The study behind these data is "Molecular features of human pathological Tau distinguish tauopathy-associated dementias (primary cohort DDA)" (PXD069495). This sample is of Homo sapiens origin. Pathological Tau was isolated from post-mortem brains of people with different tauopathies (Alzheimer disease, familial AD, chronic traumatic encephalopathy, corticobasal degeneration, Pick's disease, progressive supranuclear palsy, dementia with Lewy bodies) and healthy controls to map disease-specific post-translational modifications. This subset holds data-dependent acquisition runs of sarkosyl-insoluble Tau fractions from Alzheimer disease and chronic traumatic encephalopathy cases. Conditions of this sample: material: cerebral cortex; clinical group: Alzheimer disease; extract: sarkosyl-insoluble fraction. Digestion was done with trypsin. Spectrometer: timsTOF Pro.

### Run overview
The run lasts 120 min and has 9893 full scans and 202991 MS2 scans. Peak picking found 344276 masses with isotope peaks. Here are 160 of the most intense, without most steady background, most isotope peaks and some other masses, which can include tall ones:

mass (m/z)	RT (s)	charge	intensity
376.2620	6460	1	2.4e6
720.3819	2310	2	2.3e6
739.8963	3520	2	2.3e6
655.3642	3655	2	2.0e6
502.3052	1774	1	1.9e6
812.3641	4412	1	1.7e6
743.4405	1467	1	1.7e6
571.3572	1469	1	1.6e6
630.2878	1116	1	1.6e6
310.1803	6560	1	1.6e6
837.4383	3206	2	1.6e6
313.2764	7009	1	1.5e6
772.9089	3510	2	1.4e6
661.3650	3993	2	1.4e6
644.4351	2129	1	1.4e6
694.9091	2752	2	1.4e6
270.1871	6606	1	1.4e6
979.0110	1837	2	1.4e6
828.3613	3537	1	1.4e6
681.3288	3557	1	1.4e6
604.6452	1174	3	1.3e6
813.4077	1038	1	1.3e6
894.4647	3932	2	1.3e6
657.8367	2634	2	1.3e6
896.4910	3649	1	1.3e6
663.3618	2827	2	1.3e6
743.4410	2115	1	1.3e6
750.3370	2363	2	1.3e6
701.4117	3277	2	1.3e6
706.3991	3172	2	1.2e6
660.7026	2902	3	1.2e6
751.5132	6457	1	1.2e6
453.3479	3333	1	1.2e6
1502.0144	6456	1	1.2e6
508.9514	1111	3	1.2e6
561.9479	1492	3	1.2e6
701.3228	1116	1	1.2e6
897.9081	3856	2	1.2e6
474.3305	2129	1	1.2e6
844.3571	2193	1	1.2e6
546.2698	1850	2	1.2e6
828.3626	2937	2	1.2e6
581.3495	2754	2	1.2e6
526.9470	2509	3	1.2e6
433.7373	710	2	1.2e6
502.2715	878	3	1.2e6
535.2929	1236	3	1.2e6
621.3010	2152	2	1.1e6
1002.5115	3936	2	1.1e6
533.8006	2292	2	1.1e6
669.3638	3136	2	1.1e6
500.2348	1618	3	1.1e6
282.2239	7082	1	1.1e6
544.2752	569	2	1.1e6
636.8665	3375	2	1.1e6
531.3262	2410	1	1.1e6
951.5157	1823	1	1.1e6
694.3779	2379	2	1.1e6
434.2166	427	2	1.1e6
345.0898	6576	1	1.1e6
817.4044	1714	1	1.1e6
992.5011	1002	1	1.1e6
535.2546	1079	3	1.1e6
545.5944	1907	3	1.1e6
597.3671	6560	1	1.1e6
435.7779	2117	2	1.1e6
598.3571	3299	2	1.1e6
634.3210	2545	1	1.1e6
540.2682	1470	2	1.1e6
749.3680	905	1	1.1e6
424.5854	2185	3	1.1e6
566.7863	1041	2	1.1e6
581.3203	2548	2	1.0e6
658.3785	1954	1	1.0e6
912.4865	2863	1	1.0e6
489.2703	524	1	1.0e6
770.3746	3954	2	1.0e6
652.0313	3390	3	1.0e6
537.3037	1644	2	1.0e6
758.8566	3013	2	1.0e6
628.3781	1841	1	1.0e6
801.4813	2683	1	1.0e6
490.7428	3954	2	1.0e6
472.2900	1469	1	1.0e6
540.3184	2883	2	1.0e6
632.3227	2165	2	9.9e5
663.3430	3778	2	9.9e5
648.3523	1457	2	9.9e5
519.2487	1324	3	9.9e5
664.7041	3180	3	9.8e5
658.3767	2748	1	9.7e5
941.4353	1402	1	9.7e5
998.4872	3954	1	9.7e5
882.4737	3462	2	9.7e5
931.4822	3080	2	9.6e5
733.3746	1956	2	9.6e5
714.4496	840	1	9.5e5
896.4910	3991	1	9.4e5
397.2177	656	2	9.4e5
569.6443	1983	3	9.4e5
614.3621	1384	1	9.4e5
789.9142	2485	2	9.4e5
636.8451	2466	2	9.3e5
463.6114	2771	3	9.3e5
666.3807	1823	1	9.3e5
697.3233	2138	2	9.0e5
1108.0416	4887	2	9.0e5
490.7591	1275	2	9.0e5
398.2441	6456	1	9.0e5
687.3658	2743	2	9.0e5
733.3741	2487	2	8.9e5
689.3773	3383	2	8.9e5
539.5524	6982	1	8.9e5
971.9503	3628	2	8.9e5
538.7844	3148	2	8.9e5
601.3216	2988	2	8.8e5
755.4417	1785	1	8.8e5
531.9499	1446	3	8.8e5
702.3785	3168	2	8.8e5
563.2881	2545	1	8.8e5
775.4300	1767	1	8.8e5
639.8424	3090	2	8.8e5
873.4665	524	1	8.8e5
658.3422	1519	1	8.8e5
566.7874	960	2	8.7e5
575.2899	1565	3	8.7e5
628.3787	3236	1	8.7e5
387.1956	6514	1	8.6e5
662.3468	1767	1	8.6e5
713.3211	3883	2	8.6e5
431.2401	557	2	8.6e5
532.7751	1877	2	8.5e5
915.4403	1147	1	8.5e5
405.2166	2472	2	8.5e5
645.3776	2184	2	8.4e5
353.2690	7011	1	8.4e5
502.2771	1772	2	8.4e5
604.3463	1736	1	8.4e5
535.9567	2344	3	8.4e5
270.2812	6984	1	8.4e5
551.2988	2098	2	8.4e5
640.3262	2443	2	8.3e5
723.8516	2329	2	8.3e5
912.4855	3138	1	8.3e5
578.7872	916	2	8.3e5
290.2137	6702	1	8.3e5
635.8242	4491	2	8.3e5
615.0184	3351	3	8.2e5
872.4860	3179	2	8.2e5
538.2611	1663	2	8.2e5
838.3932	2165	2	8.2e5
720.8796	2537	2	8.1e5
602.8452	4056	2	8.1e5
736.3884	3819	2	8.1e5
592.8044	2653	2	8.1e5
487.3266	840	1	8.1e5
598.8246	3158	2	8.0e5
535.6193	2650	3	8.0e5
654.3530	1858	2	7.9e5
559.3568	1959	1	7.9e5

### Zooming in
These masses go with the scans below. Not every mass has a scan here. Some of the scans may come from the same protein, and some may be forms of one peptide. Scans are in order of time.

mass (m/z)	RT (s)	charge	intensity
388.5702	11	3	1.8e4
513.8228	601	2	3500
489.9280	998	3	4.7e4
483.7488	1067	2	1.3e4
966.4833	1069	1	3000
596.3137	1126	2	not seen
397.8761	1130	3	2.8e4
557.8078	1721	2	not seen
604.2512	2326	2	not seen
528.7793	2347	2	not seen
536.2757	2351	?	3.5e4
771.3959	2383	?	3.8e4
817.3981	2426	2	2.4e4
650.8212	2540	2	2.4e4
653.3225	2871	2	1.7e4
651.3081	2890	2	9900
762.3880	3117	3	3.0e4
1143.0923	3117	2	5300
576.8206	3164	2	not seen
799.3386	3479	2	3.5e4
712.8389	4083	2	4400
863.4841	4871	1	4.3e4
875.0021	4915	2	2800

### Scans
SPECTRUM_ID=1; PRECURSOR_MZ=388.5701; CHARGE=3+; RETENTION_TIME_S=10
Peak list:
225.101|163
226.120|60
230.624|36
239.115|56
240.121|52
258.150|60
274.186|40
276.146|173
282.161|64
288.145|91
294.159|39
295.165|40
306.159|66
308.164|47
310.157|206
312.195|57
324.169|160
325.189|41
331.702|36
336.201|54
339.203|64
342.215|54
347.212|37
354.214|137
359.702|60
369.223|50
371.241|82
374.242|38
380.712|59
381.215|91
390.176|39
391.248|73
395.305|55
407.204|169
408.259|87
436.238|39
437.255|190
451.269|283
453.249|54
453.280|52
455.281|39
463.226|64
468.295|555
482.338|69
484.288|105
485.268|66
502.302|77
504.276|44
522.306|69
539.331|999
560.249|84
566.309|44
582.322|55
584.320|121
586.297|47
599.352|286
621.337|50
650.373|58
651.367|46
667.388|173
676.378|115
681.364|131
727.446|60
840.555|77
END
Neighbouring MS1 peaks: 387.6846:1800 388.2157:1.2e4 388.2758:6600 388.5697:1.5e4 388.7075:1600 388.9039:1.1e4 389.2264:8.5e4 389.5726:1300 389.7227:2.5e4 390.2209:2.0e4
Call: HSVLKPQVQK, 99%
From: Synaptojanin-1 (SYNJ1, O43426)
What each peak is: [(225.101, "b2+"), (258.150, "y2-NH3+"), (306.159, "b3-H2O+"), (324.169, "b3+"), (331.702, "b6++"), (374.242, "y3+"), (437.255, "b4+"), (484.288, "y4-H2O+"), (485.268, "y4-NH3+"), (502.302, "y4+"), (582.322, "y5-NH3+"), (599.352, "y5+"), (727.446, "y6+")]

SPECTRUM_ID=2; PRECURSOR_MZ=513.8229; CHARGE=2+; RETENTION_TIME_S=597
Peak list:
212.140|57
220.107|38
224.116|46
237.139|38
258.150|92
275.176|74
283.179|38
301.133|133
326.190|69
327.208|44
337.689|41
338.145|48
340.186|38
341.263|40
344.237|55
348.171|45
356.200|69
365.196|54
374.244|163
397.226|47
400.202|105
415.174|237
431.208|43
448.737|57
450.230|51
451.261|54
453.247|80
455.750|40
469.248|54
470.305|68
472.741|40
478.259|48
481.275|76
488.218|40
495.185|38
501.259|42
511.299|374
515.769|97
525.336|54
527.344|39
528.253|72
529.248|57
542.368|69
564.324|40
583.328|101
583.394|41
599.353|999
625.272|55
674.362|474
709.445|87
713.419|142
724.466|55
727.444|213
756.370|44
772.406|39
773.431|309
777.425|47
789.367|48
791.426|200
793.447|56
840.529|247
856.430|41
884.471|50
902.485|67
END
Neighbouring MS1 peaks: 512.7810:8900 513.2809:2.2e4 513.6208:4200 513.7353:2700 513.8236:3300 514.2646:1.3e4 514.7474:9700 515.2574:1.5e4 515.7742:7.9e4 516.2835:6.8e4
Compared with scan 1, this peptide measures about 137.06 Da lighter. Shared peaks include scan 1's y3+, y5+ and y6+.
Call: SVLKPQVQK, 99%
From: Synaptojanin-1 (SYNJ1, O43426)
What each peak is: [(258.150, "y2-NH3+"), (275.176, "y2+"), (327.208, "b6++"), (374.244, "y3+"), (453.247, "int PQVQ"), (470.305, "y8++"), (525.336, "b5+"), (599.353, "y5+"), (727.444, "y6+"), (840.529, "y7+")]

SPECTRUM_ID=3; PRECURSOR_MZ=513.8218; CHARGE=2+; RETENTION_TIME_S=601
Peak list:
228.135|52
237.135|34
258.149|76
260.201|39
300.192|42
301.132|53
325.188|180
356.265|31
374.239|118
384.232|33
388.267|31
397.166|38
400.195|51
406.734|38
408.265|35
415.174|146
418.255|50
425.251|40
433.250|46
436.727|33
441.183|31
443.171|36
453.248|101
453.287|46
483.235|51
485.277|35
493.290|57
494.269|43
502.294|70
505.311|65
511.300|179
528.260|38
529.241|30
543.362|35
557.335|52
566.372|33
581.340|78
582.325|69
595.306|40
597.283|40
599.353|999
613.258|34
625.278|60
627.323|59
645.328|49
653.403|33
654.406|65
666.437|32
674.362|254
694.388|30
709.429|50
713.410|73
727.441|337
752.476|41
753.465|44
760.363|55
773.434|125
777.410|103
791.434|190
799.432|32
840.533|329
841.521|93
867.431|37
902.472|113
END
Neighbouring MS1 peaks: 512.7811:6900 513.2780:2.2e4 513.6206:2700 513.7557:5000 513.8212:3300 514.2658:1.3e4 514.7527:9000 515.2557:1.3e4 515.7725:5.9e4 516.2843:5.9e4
The same precursor as scan 2 and at about the same time. Recurring here: scan 2's y3+, y5+, y6+ and y7+.
Call: SVLKPQVQK, 99%
From: Synaptojanin-1 (SYNJ1, O43426)
What each peak is: [(228.135, "int QV"), (258.149, "y2-NH3+"), (300.192, "b3+"), (325.188, "int PQV"), (374.239, "y3+"), (453.248, "int PQVQ"), (485.277, "y4-NH3+"), (502.294, "y4+"), (505.311, "parent-NH3++"), (582.325, "y5-NH3+"), (599.353, "y5+"), (653.403, "b6+"), (727.441, "y6+"), (752.476, "b7+"), (840.533, "y7+")]

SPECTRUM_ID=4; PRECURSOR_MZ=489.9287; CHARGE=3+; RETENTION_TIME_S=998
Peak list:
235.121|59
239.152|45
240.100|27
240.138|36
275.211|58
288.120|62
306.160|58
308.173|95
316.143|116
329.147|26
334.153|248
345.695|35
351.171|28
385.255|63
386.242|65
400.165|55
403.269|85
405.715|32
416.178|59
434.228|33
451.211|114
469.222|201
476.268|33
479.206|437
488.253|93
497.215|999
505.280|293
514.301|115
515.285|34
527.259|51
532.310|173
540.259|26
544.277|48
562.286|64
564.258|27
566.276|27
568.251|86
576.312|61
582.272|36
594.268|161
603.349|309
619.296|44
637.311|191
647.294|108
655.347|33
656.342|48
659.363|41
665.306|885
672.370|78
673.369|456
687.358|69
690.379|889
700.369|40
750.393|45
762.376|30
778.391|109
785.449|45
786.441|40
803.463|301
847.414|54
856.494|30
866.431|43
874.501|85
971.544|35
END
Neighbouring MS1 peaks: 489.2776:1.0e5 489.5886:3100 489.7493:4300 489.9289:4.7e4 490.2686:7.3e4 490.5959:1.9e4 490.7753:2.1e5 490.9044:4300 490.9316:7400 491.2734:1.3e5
Call: VTSTEFISLRIDS, 65%; anything else, 35%
From: Synaptojanin-1 (SYNJ1, O43426), if the peptide is right
What each peak is: [(345.695, "y6++"), (603.349, "y5+"), (647.294, "b6-H2O+"), (665.306, "b6+"), (672.370, "y6-H2O+"), (690.379, "y6+"), (778.391, "b7+"), (785.449, "y7-H2O+"), (786.441, "y7-NH3+"), (803.463, "y7+"), (847.414, "b8-H2O+")]

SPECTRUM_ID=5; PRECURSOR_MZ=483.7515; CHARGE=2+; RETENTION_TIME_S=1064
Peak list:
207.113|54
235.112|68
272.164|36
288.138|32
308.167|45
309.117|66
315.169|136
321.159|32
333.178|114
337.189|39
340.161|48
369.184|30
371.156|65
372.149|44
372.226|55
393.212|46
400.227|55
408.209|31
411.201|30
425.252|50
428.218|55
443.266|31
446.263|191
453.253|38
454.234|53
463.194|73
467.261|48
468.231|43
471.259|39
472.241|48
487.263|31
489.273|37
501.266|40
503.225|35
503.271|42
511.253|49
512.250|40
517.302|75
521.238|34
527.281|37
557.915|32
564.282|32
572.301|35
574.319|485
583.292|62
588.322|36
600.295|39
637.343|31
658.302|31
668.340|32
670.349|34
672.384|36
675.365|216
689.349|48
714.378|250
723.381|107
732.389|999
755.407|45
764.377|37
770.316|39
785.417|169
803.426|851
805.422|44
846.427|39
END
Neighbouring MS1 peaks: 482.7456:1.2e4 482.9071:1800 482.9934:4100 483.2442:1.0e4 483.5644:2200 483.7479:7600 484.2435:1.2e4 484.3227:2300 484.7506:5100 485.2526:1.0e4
Call: YAGTGALEGK, 99%
From: Synaptojanin-1 (SYNJ1, O43426)
What each peak is: [(207.113, "a2+"), (235.112, "b2+"), (315.169, "y3-H2O+"), (333.178, "y3+"), (393.212, "y9-H2O++"), (446.263, "y4+"), (503.225, "b6-H2O+"), (517.302, "y5+"), (521.238, "b6+"), (574.319, "y6+"), (675.365, "y7+"), (714.378, "y8-H2O+"), (732.389, "y8+"), (785.417, "y9-H2O+"), (803.426, "y9+")]

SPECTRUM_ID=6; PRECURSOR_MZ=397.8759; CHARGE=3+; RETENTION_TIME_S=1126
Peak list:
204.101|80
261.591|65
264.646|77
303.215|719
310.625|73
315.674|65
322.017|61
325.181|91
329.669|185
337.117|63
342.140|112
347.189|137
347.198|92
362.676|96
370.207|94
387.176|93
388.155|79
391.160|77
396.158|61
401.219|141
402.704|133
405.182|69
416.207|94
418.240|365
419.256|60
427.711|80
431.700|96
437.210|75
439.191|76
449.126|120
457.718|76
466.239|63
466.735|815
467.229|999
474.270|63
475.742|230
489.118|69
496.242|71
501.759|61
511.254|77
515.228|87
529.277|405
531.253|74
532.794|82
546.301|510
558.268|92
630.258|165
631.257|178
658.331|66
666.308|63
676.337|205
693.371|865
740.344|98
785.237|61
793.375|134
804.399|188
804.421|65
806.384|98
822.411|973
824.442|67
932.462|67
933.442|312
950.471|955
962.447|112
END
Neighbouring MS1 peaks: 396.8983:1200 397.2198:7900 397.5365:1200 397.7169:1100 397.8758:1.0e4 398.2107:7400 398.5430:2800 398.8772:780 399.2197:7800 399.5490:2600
Call: AGIQEFQDKR, 99%
From: Synaptojanin-1 (SYNJ1, O43426)
What each peak is: [(264.646, "y4-H2O++"), (303.215, "y2+"), (347.189, "y5++"), (370.207, "b4+"), (391.160, "int FQD"), (401.219, "y3-NH3+"), (402.704, "y6-H2O++"), (418.240, "y3+"), (466.735, "y7-H2O++"), (467.229, "y7-NH3++"), (475.742, "y7++"), (529.277, "y4-NH3+"), (546.301, "y4+"), (676.337, "y5-NH3+"), (693.371, "y5+"), (804.399, "y6-H2O+"), (822.411, "y6+"), (932.462, "y7-H2O+"), (933.442, "y7-NH3+"), (950.471, "y7+")]

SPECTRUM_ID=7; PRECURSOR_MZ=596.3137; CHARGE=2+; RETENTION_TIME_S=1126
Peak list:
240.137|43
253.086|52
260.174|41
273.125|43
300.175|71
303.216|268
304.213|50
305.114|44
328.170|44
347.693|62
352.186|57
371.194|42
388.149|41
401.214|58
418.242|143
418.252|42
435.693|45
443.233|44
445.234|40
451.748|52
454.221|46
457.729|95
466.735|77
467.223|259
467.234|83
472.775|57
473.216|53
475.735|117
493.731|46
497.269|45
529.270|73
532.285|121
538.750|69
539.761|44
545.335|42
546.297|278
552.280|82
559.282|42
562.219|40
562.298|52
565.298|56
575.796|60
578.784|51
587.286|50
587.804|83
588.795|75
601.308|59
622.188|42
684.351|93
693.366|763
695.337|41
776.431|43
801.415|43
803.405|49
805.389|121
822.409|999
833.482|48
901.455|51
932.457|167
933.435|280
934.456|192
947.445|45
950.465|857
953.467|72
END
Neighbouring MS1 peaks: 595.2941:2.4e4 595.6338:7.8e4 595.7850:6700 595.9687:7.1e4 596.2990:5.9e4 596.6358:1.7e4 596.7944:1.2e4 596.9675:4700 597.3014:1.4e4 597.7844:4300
The same neutral mass as scan 6, at another charge and at about the same time. The peaks in common include scan 6's y2+, y3+, y4+, y5+, y6+, y7+ and y7++.
Call: AGIQEFQDKR, 99%
From: Synaptojanin-1 (SYNJ1, O43426)
What each peak is: [(303.216, "y2+"), (371.194, "int IQE"), (401.214, "y3-NH3+"), (418.242, "y3+"), (466.735, "y7-H2O++"), (467.223, "y7-NH3++"), (467.234, "y7-H2O++ isotope"), (475.735, "y7++"), (529.270, "y4-NH3+"), (532.285, "y8++"), (546.297, "y4+"), (552.280, "y9-NH3++"), (587.804, "parent-NH3++"), (693.366, "y5+"), (805.389, "y6-NH3+"), (822.409, "y6+"), (932.457, "y7-H2O+"), (933.435, "y7-NH3+"), (950.465, "y7+")]

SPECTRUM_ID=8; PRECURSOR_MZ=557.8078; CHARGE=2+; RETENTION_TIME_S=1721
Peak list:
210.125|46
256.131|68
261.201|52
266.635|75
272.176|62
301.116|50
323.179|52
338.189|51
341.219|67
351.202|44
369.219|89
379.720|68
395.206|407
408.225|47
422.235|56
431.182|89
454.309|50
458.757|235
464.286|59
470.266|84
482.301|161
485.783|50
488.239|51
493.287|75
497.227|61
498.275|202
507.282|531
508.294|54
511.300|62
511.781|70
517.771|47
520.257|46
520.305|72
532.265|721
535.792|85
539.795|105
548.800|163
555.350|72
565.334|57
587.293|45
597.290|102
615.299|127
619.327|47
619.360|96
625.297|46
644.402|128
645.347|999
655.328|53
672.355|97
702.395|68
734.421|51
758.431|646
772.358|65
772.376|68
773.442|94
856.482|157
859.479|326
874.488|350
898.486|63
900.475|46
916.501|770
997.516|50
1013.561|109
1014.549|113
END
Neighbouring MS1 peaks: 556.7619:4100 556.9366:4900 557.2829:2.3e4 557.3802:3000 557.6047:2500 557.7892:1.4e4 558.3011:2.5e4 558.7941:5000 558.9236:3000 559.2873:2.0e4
Call: TPGTLLHYGR, 99%
From: Synaptojanin-1 (SYNJ1, O43426)
What each peak is: [(256.131, "b3+"), (323.179, "y5++"), (379.720, "y6++"), (395.206, "y3+"), (458.757, "y8++"), (470.266, "b5+"), (482.301, "int PGTLL"), (498.275, "y9-H2O++"), (507.282, "y9++"), (532.265, "y4+"), (548.800, "parent-H2O++"), (565.334, "b6-H2O+"), (619.360, "int PGTLLH"), (645.347, "y5+"), (702.395, "b7-H2O+"), (758.431, "y6+"), (859.479, "y7+"), (898.486, "y8-H2O+"), (916.501, "y8+"), (1013.561, "y9+")]

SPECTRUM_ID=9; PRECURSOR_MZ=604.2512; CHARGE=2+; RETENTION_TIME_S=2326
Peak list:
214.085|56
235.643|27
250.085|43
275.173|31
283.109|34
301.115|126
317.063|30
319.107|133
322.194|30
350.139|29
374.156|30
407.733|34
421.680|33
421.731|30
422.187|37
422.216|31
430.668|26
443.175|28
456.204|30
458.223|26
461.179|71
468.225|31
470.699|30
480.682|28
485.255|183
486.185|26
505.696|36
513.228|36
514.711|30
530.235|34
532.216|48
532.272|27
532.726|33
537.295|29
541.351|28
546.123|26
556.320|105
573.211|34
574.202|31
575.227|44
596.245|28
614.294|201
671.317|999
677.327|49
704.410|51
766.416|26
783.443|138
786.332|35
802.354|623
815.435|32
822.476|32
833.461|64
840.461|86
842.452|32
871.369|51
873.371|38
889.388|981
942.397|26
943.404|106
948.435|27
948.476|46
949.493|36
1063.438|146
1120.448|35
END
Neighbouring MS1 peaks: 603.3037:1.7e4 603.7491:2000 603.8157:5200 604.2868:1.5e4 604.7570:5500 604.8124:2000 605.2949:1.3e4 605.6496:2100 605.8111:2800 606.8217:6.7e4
Call: SGC[Propionamide]SMGEYFR, 99%
From: ATP synthase F(1) complex subunit alpha, mitochondrial (ATP5F1A, P25705)
What each peak is: [(319.107, "b3+"), (468.225, "y3-NH3+"), (485.255, "y3+"), (532.216, "y8++"), (614.294, "y4+"), (671.317, "y5+"), (802.354, "y6+"), (871.369, "y7-H2O+"), (889.388, "y7+"), (1063.438, "y8+"), (1120.448, "y9+")]

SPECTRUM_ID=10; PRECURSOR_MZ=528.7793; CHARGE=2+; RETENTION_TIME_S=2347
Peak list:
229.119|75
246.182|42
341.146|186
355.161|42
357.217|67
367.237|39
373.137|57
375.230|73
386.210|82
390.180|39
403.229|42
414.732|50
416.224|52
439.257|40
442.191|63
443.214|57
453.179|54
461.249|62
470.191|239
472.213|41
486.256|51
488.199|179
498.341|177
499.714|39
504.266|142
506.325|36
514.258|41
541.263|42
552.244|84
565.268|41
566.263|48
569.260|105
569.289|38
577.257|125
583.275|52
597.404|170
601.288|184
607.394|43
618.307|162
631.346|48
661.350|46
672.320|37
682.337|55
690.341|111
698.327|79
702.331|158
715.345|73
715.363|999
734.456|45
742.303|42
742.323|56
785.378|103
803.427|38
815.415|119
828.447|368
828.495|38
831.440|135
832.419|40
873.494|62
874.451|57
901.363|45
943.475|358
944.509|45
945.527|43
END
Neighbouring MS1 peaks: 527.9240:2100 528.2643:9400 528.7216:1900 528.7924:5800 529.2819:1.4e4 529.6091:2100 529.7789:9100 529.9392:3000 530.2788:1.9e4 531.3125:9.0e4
Call: IDLPNEEVK, 90%
From: Synaptojanin-1 (SYNJ1, O43426)
What each peak is: [(229.119, "b2+"), (246.182, "y2+"), (341.146, "int PNE"), (357.217, "y3-H2O+"), (373.137, "int NEE"), (375.230, "y3+"), (414.732, "y7++"), (439.257, "b4+"), (470.191, "int PNEE"), (486.256, "y4-H2O+"), (504.266, "y4+"), (569.260, "int PNEEV"), (601.288, "y5-NH3+"), (618.307, "y5+"), (682.337, "b6+"), (698.327, "y6-NH3+"), (715.363, "y6+"), (828.447, "y7+"), (943.475, "y8+")]

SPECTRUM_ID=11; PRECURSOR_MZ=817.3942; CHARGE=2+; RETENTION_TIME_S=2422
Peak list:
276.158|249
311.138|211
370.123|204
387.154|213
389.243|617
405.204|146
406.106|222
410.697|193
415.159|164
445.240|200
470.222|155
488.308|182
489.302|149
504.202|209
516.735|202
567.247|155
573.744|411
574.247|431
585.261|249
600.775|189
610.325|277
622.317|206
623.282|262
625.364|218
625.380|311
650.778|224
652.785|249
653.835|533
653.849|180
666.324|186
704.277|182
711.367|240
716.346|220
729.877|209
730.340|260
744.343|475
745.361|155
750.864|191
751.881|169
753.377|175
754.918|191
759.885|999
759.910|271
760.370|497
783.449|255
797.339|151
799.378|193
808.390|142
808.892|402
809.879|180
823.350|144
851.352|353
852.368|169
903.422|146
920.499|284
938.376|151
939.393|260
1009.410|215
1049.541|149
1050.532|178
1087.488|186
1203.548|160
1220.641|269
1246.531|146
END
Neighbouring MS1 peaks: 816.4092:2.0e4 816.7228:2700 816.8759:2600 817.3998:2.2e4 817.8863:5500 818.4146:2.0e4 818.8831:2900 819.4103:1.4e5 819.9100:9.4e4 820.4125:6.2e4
Call: DPDSGLEHSAHVLEK, 99%
From: Poly [ADP-ribose] polymerase 1 (PARP1, P09874)
What each peak is: [(276.158, "y2+"), (389.243, "y3+"), (470.222, "int PDSGL"), (488.308, "y4+"), (567.247, "b6-H2O+"), (573.744, "b11++"), (574.247, "b11++ isotope"), (585.261, "b6+"), (610.325, "y11++"), (623.282, "b12++"), (625.364, "y5+"), (653.835, "y12++"), (711.367, "y13++"), (744.343, "b14++"), (750.864, "y14-H2O++"), (759.885, "y14++"), (783.449, "y7+"), (808.390, "parent-H2O++"), (808.892, "parent-NH3++"), (851.352, "b8+"), (920.499, "y8+"), (938.376, "b9+"), (1009.410, "b10+"), (1049.541, "y9+")]

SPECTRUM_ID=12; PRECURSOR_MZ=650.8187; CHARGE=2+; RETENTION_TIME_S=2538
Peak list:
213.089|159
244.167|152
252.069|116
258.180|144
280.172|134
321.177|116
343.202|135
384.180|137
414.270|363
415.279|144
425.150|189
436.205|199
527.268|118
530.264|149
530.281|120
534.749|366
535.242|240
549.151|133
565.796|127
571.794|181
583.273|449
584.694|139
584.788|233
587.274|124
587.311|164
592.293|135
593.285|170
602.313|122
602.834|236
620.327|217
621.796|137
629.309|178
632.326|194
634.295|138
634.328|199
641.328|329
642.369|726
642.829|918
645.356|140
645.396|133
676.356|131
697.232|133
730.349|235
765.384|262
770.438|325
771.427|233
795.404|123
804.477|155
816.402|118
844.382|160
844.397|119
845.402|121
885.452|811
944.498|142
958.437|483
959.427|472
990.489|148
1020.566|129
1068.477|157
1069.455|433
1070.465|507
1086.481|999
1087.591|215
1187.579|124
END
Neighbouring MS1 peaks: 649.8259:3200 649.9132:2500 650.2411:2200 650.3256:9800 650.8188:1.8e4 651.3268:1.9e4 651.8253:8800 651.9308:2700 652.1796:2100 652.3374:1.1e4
Call: TIQNNFFDSSK, 99%
From: Synaptojanin-1 (SYNJ1, O43426)
What each peak is: [(321.177, "y3+"), (343.202, "b3+"), (436.205, "y4+"), (534.749, "y9-H2O++"), (535.242, "y9-NH3++"), (583.273, "y5+"), (730.349, "y6+"), (844.382, "y7+"), (958.437, "y8+"), (1068.477, "y9-H2O+"), (1069.455, "y9-NH3+"), (1070.465, "y9-NH3+ isotope"), (1086.481, "y9+")]

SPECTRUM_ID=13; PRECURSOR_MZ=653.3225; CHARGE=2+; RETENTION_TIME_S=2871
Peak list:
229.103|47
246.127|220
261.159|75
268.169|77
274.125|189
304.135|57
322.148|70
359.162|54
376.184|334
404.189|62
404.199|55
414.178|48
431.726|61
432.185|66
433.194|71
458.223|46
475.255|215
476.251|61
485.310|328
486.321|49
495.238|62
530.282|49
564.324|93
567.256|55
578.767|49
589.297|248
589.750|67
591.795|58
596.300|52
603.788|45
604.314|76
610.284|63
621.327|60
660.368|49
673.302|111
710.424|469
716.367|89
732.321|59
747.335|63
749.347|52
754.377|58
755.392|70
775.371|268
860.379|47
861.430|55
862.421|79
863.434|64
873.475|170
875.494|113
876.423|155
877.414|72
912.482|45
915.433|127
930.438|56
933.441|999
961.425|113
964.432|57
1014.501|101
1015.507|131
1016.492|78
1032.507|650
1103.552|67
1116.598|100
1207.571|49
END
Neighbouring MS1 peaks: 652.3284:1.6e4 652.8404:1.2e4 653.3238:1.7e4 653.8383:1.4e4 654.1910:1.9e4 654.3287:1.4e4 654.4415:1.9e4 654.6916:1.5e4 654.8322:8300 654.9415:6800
Call: VC[Propionamide]VGTWNVN[Deamidated]GGK, 95%
From: Synaptojanin-1 (SYNJ1, O43426)
What each peak is: [(246.127, "a2+"), (261.159, "y3+"), (274.125, "b2+"), (359.162, "y4-NH3+"), (376.184, "y4+"), (458.223, "y5-NH3+"), (475.255, "y5+"), (589.297, "y6+"), (603.788, "y11++"), (775.371, "y7+"), (876.423, "y8+"), (915.433, "y9-H2O+"), (930.438, "b8+"), (933.441, "y9+"), (1014.501, "y10-H2O+"), (1032.507, "y10+")]

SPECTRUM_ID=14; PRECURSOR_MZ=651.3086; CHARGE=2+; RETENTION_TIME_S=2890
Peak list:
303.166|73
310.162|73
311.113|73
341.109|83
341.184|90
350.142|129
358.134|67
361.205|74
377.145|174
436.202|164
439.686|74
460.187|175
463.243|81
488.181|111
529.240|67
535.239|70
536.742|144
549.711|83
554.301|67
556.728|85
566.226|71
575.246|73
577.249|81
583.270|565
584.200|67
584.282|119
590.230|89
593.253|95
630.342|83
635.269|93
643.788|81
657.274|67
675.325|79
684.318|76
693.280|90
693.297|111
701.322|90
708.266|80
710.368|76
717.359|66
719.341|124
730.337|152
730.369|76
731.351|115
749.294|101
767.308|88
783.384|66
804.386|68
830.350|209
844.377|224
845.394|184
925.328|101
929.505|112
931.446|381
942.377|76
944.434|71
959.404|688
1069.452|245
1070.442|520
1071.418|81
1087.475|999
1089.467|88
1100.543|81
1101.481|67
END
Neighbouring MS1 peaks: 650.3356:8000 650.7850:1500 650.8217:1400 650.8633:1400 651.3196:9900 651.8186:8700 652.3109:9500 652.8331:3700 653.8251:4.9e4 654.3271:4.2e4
Relative to scan 12, this peptide measures about 0.98 Da heavier. Shared peaks include that scan's y4+, y5+, y6+ and y7+. Shifted by that mass: scan 12's y8+ to 959.404, y9+ to 1087.475.
Call: TIQN[Deamidated]NFFDSSK, 98%
From: Synaptojanin-1 (SYNJ1, O43426)
What each peak is: [(303.166, "y3-H2O+"), (358.134, "int QN[Deamidated]N"), (377.145, "int N[Deamidated]NF"), (436.202, "y4+"), (535.239, "y9-H2O++"), (583.270, "y5+"), (701.322, "b6-H2O+"), (719.341, "b6+"), (730.337, "y6+"), (844.377, "y7+"), (942.377, "y8-NH3+"), (959.404, "y8+"), (1069.452, "y9-H2O+"), (1070.442, "y9-NH3+"), (1087.475, "y9+")]

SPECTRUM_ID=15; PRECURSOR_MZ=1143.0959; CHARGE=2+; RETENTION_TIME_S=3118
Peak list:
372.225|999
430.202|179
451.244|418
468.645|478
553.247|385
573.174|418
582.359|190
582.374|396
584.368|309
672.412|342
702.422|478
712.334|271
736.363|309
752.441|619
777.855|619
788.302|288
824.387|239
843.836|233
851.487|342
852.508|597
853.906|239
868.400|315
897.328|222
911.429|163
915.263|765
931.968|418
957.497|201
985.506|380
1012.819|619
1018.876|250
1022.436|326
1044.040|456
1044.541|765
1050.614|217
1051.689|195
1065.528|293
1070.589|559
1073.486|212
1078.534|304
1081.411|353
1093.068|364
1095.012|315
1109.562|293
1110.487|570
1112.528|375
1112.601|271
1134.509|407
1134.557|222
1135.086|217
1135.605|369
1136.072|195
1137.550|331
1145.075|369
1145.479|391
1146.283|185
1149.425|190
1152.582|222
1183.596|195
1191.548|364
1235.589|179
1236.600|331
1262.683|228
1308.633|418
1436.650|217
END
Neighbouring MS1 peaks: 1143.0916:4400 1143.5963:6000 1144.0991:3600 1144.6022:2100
Call: TPGPPSAQSSPIDAQPATPLPQK, 90%
From: Synaptojanin-1 (SYNJ1, O43426)
What each peak is: [(372.225, "y3+"), (582.359, "y5+"), (736.363, "b8+"), (851.487, "y8+"), (1044.040, "y21++"), (1044.541, "y21++ isotope"), (1235.589, "b13+")]

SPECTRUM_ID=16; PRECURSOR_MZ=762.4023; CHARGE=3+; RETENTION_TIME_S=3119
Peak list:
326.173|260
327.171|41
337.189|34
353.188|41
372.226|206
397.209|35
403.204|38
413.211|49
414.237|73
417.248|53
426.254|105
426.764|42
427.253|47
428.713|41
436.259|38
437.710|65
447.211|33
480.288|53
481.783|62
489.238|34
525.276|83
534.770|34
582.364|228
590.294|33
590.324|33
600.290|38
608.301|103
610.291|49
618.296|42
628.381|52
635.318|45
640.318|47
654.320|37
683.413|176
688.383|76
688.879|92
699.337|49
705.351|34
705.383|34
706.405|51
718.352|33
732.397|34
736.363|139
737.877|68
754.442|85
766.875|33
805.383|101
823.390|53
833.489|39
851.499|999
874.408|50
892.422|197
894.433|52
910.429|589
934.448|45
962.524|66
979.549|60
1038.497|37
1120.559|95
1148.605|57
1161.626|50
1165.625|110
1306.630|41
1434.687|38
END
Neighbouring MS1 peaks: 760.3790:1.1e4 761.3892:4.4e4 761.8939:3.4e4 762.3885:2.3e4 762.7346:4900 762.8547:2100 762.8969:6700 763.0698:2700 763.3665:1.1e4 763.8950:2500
The same neutral mass as scan 15, in a different charge state and at about the same time. The peaks in common include that scan's b8+, y3+, y5+ and y8+.
Call: TPGPPSAQSSPIDAQPATPLPQK, 99%
From: Synaptojanin-1 (SYNJ1, O43426)
What each peak is: [(326.173, "int PID"), (353.188, "b4+"), (372.226, "y3+"), (397.209, "int PIDA"), (417.248, "y8-H2O++"), (426.254, "y8++"), (436.259, "int PLPQ"), (582.364, "y5+"), (590.294, "b7-H2O+"), (608.301, "b7+"), (683.413, "y6+"), (688.383, "y13++"), (688.879, "y13++ isotope"), (718.352, "b8-H2O+"), (736.363, "b8+"), (754.442, "y7+"), (805.383, "b9-H2O+"), (823.390, "b9+"), (833.489, "y8-H2O+"), (851.499, "y8+"), (892.422, "b10-H2O+"), (910.429, "b10+"), (962.524, "y9-NH3+"), (979.549, "y9+"), (1120.559, "b12+"), (1148.605, "y11-NH3+"), (1165.625, "y11+"), (1306.630, "b14+"), (1434.687, "b15+")]

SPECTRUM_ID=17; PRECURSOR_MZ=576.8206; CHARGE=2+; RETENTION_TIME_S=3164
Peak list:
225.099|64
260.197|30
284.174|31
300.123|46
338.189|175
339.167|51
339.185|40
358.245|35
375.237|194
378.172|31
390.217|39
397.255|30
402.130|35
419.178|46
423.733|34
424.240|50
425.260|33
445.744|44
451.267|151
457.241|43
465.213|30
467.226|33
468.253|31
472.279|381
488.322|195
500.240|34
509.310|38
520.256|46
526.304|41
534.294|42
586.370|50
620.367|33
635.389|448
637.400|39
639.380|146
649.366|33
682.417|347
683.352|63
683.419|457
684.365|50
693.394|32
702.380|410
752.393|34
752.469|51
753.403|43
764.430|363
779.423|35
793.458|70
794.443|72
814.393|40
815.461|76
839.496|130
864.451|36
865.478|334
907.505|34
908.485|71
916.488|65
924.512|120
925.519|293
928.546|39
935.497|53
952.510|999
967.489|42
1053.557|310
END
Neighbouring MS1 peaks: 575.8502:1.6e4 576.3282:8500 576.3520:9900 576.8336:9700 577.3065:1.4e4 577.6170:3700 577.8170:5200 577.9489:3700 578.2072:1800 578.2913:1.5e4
Call: VTSTEFISLR, 99%
From: Synaptojanin-1 (SYNJ1, O43426)
What each peak is: [(375.237, "y3+"), (419.178, "int TSTE"), (424.240, "y7-H2O++"), (488.322, "y4+"), (500.240, "b5-H2O+"), (635.389, "y5+"), (764.430, "y6+"), (865.478, "y7+"), (952.510, "y8+"), (1053.557, "y9+")]

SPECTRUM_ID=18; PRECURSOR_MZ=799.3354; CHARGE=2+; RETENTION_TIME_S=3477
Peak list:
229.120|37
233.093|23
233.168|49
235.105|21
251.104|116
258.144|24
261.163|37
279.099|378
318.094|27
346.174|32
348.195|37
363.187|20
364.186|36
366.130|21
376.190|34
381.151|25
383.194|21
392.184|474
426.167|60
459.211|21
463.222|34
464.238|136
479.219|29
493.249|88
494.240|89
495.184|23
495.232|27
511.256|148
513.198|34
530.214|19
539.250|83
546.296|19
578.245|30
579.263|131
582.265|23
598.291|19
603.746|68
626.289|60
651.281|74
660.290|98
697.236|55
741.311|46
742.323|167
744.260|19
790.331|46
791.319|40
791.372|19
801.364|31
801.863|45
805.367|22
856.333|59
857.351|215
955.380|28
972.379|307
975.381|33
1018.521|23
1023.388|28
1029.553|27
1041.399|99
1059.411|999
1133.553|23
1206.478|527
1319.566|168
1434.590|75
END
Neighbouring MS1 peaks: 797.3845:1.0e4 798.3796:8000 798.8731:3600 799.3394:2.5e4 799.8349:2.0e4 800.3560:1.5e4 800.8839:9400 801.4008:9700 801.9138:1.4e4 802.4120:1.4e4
Call: YDLFSDDYDTSEK, 99%
From: Synaptojanin-1 (SYNJ1, O43426)
What each peak is: [(229.120, "int DL"), (251.104, "a2+"), (258.144, "y2-H2O+"), (279.099, "b2+"), (318.094, "int SDD"), (348.195, "int LFS"), (363.187, "y3+"), (364.186, "a3+"), (376.190, "int DLF"), (392.184, "b3+"), (463.222, "int DLFS"), (464.238, "y4+"), (511.256, "a4+"), (530.214, "y9++"), (539.250, "b4+"), (579.263, "y5+"), (598.291, "a5+"), (603.746, "y10++"), (626.289, "b5+"), (651.281, "y11-H2O++"), (660.290, "y11++"), (741.311, "b6+"), (742.323, "y6+"), (790.331, "parent-H2O++"), (856.333, "b7+"), (857.351, "y7+"), (972.379, "y8+"), (1041.399, "y9-H2O+"), (1059.411, "y9+"), (1206.478, "y10+"), (1319.566, "y11+"), (1434.590, "y12+")]

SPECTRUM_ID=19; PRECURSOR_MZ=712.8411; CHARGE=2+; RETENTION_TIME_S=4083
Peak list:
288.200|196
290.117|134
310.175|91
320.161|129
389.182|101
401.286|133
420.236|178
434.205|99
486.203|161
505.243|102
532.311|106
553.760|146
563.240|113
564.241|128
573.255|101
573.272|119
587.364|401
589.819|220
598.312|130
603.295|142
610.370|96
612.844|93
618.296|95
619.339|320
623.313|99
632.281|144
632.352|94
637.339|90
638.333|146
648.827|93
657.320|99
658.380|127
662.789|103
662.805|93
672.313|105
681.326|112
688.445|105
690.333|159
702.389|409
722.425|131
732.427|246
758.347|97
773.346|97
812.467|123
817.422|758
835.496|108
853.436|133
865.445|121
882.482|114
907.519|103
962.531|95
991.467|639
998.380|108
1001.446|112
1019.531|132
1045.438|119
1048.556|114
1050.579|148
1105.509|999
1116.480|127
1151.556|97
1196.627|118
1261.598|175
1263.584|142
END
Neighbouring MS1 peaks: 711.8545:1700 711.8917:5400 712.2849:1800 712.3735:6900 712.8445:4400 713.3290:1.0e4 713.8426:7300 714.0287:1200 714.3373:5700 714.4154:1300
Call: YGVNC[Propionamide]DDWLLR, 99%
From: Synaptojanin-1 (SYNJ1, O43426)
What each peak is: [(288.200, "y2+"), (320.161, "b3+"), (401.286, "y3+"), (434.205, "b4+"), (587.364, "y4+"), (702.389, "y5+"), (817.422, "y6+"), (991.467, "y7+"), (1105.509, "y8+"), (1261.598, "y10+")]

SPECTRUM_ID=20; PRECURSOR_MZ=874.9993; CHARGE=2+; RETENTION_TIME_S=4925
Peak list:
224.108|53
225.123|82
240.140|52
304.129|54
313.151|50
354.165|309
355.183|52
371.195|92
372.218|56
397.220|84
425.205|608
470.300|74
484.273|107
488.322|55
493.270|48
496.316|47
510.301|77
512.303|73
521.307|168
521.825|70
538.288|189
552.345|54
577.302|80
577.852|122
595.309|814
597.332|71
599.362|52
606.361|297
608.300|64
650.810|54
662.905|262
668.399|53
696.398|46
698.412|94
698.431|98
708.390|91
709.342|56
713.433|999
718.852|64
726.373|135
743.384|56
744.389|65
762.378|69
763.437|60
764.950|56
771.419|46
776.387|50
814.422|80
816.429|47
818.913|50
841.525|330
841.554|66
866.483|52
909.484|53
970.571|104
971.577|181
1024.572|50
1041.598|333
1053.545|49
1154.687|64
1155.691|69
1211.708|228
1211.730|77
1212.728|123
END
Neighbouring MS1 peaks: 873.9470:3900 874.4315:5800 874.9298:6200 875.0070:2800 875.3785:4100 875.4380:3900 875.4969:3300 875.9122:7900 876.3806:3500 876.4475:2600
Call: [Gln->pyro-Glu]-QLEALGLAEKPQLVTR, 99%
From: Synaptojanin-1 (SYNJ1, O43426)
What each peak is: [(225.123, "b2+"), (354.165, "b3+"), (371.195, "int EALG"), (425.205, "b4+"), (470.300, "y4-H2O+"), (488.322, "y4+"), (512.303, "y9-H2O++"), (521.307, "y9++"), (538.288, "b5+"), (577.302, "b6-H2O+"), (577.852, "y10++"), (595.309, "b6+"), (599.362, "y5-NH3+"), (606.361, "y11++"), (662.905, "y12++"), (696.398, "y6-NH3+"), (698.412, "y13++"), (708.390, "b7+"), (713.433, "y6+"), (841.525, "y7+"), (866.483, "parent-NH3++"), (970.571, "y8+"), (1024.572, "y9-NH3+"), (1041.598, "y9+"), (1154.687, "y10+"), (1155.691, "y10+ isotope"), (1211.708, "y11+")]

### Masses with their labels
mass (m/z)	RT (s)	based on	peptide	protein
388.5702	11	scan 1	HSVLKPQVQK	SYNJ1
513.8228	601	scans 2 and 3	SVLKPQVQK	SYNJ1
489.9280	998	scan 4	VTSTEFISLRIDS (uncertain)	SYNJ1, if the peptide is right
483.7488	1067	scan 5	YAGTGALEGK	SYNJ1
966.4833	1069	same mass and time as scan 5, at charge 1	YAGTGALEGK	SYNJ1
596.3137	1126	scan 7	AGIQEFQDKR	SYNJ1
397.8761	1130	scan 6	AGIQEFQDKR	SYNJ1
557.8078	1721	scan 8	TPGTLLHYGR	SYNJ1
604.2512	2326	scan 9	SGC[Propionamide]SMGEYFR	ATP5F1A
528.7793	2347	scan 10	IDLPNEEVK	SYNJ1
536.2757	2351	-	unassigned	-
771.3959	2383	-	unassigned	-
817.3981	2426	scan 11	DPDSGLEHSAHVLEK	PARP1
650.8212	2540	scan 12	TIQNNFFDSSK	SYNJ1
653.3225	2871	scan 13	VC[Propionamide]VGTWNVN[Deamidated]GGK	SYNJ1
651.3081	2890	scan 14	TIQN[Deamidated]NFFDSSK	SYNJ1
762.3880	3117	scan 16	TPGPPSAQSSPIDAQPATPLPQK	SYNJ1
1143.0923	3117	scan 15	TPGPPSAQSSPIDAQPATPLPQK	SYNJ1
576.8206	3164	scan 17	VTSTEFISLR	SYNJ1
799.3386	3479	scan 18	YDLFSDDYDTSEK	SYNJ1
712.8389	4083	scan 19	YGVNC[Propionamide]DDWLLR	SYNJ1
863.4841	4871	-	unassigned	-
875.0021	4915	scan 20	[Gln->pyro-Glu]-QLEALGLAEKPQLVTR	SYNJ1

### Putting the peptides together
- Scans 1, 2, 3, 5, 6, 7, 8, 10, 12, 13, 14, 15, 16, 17, 18, 19 and 20: 13 peptides of Synaptojanin-1 (SYNJ1, O43426). These scans cover residues 98-107, 171-181, 348-357, 405-420, 440-449, 462-472, 535-546, 569-578, 735-743, 786-798, 842-851 and 1075-1097 of its 1573 residues. Scan 4 may belong here too.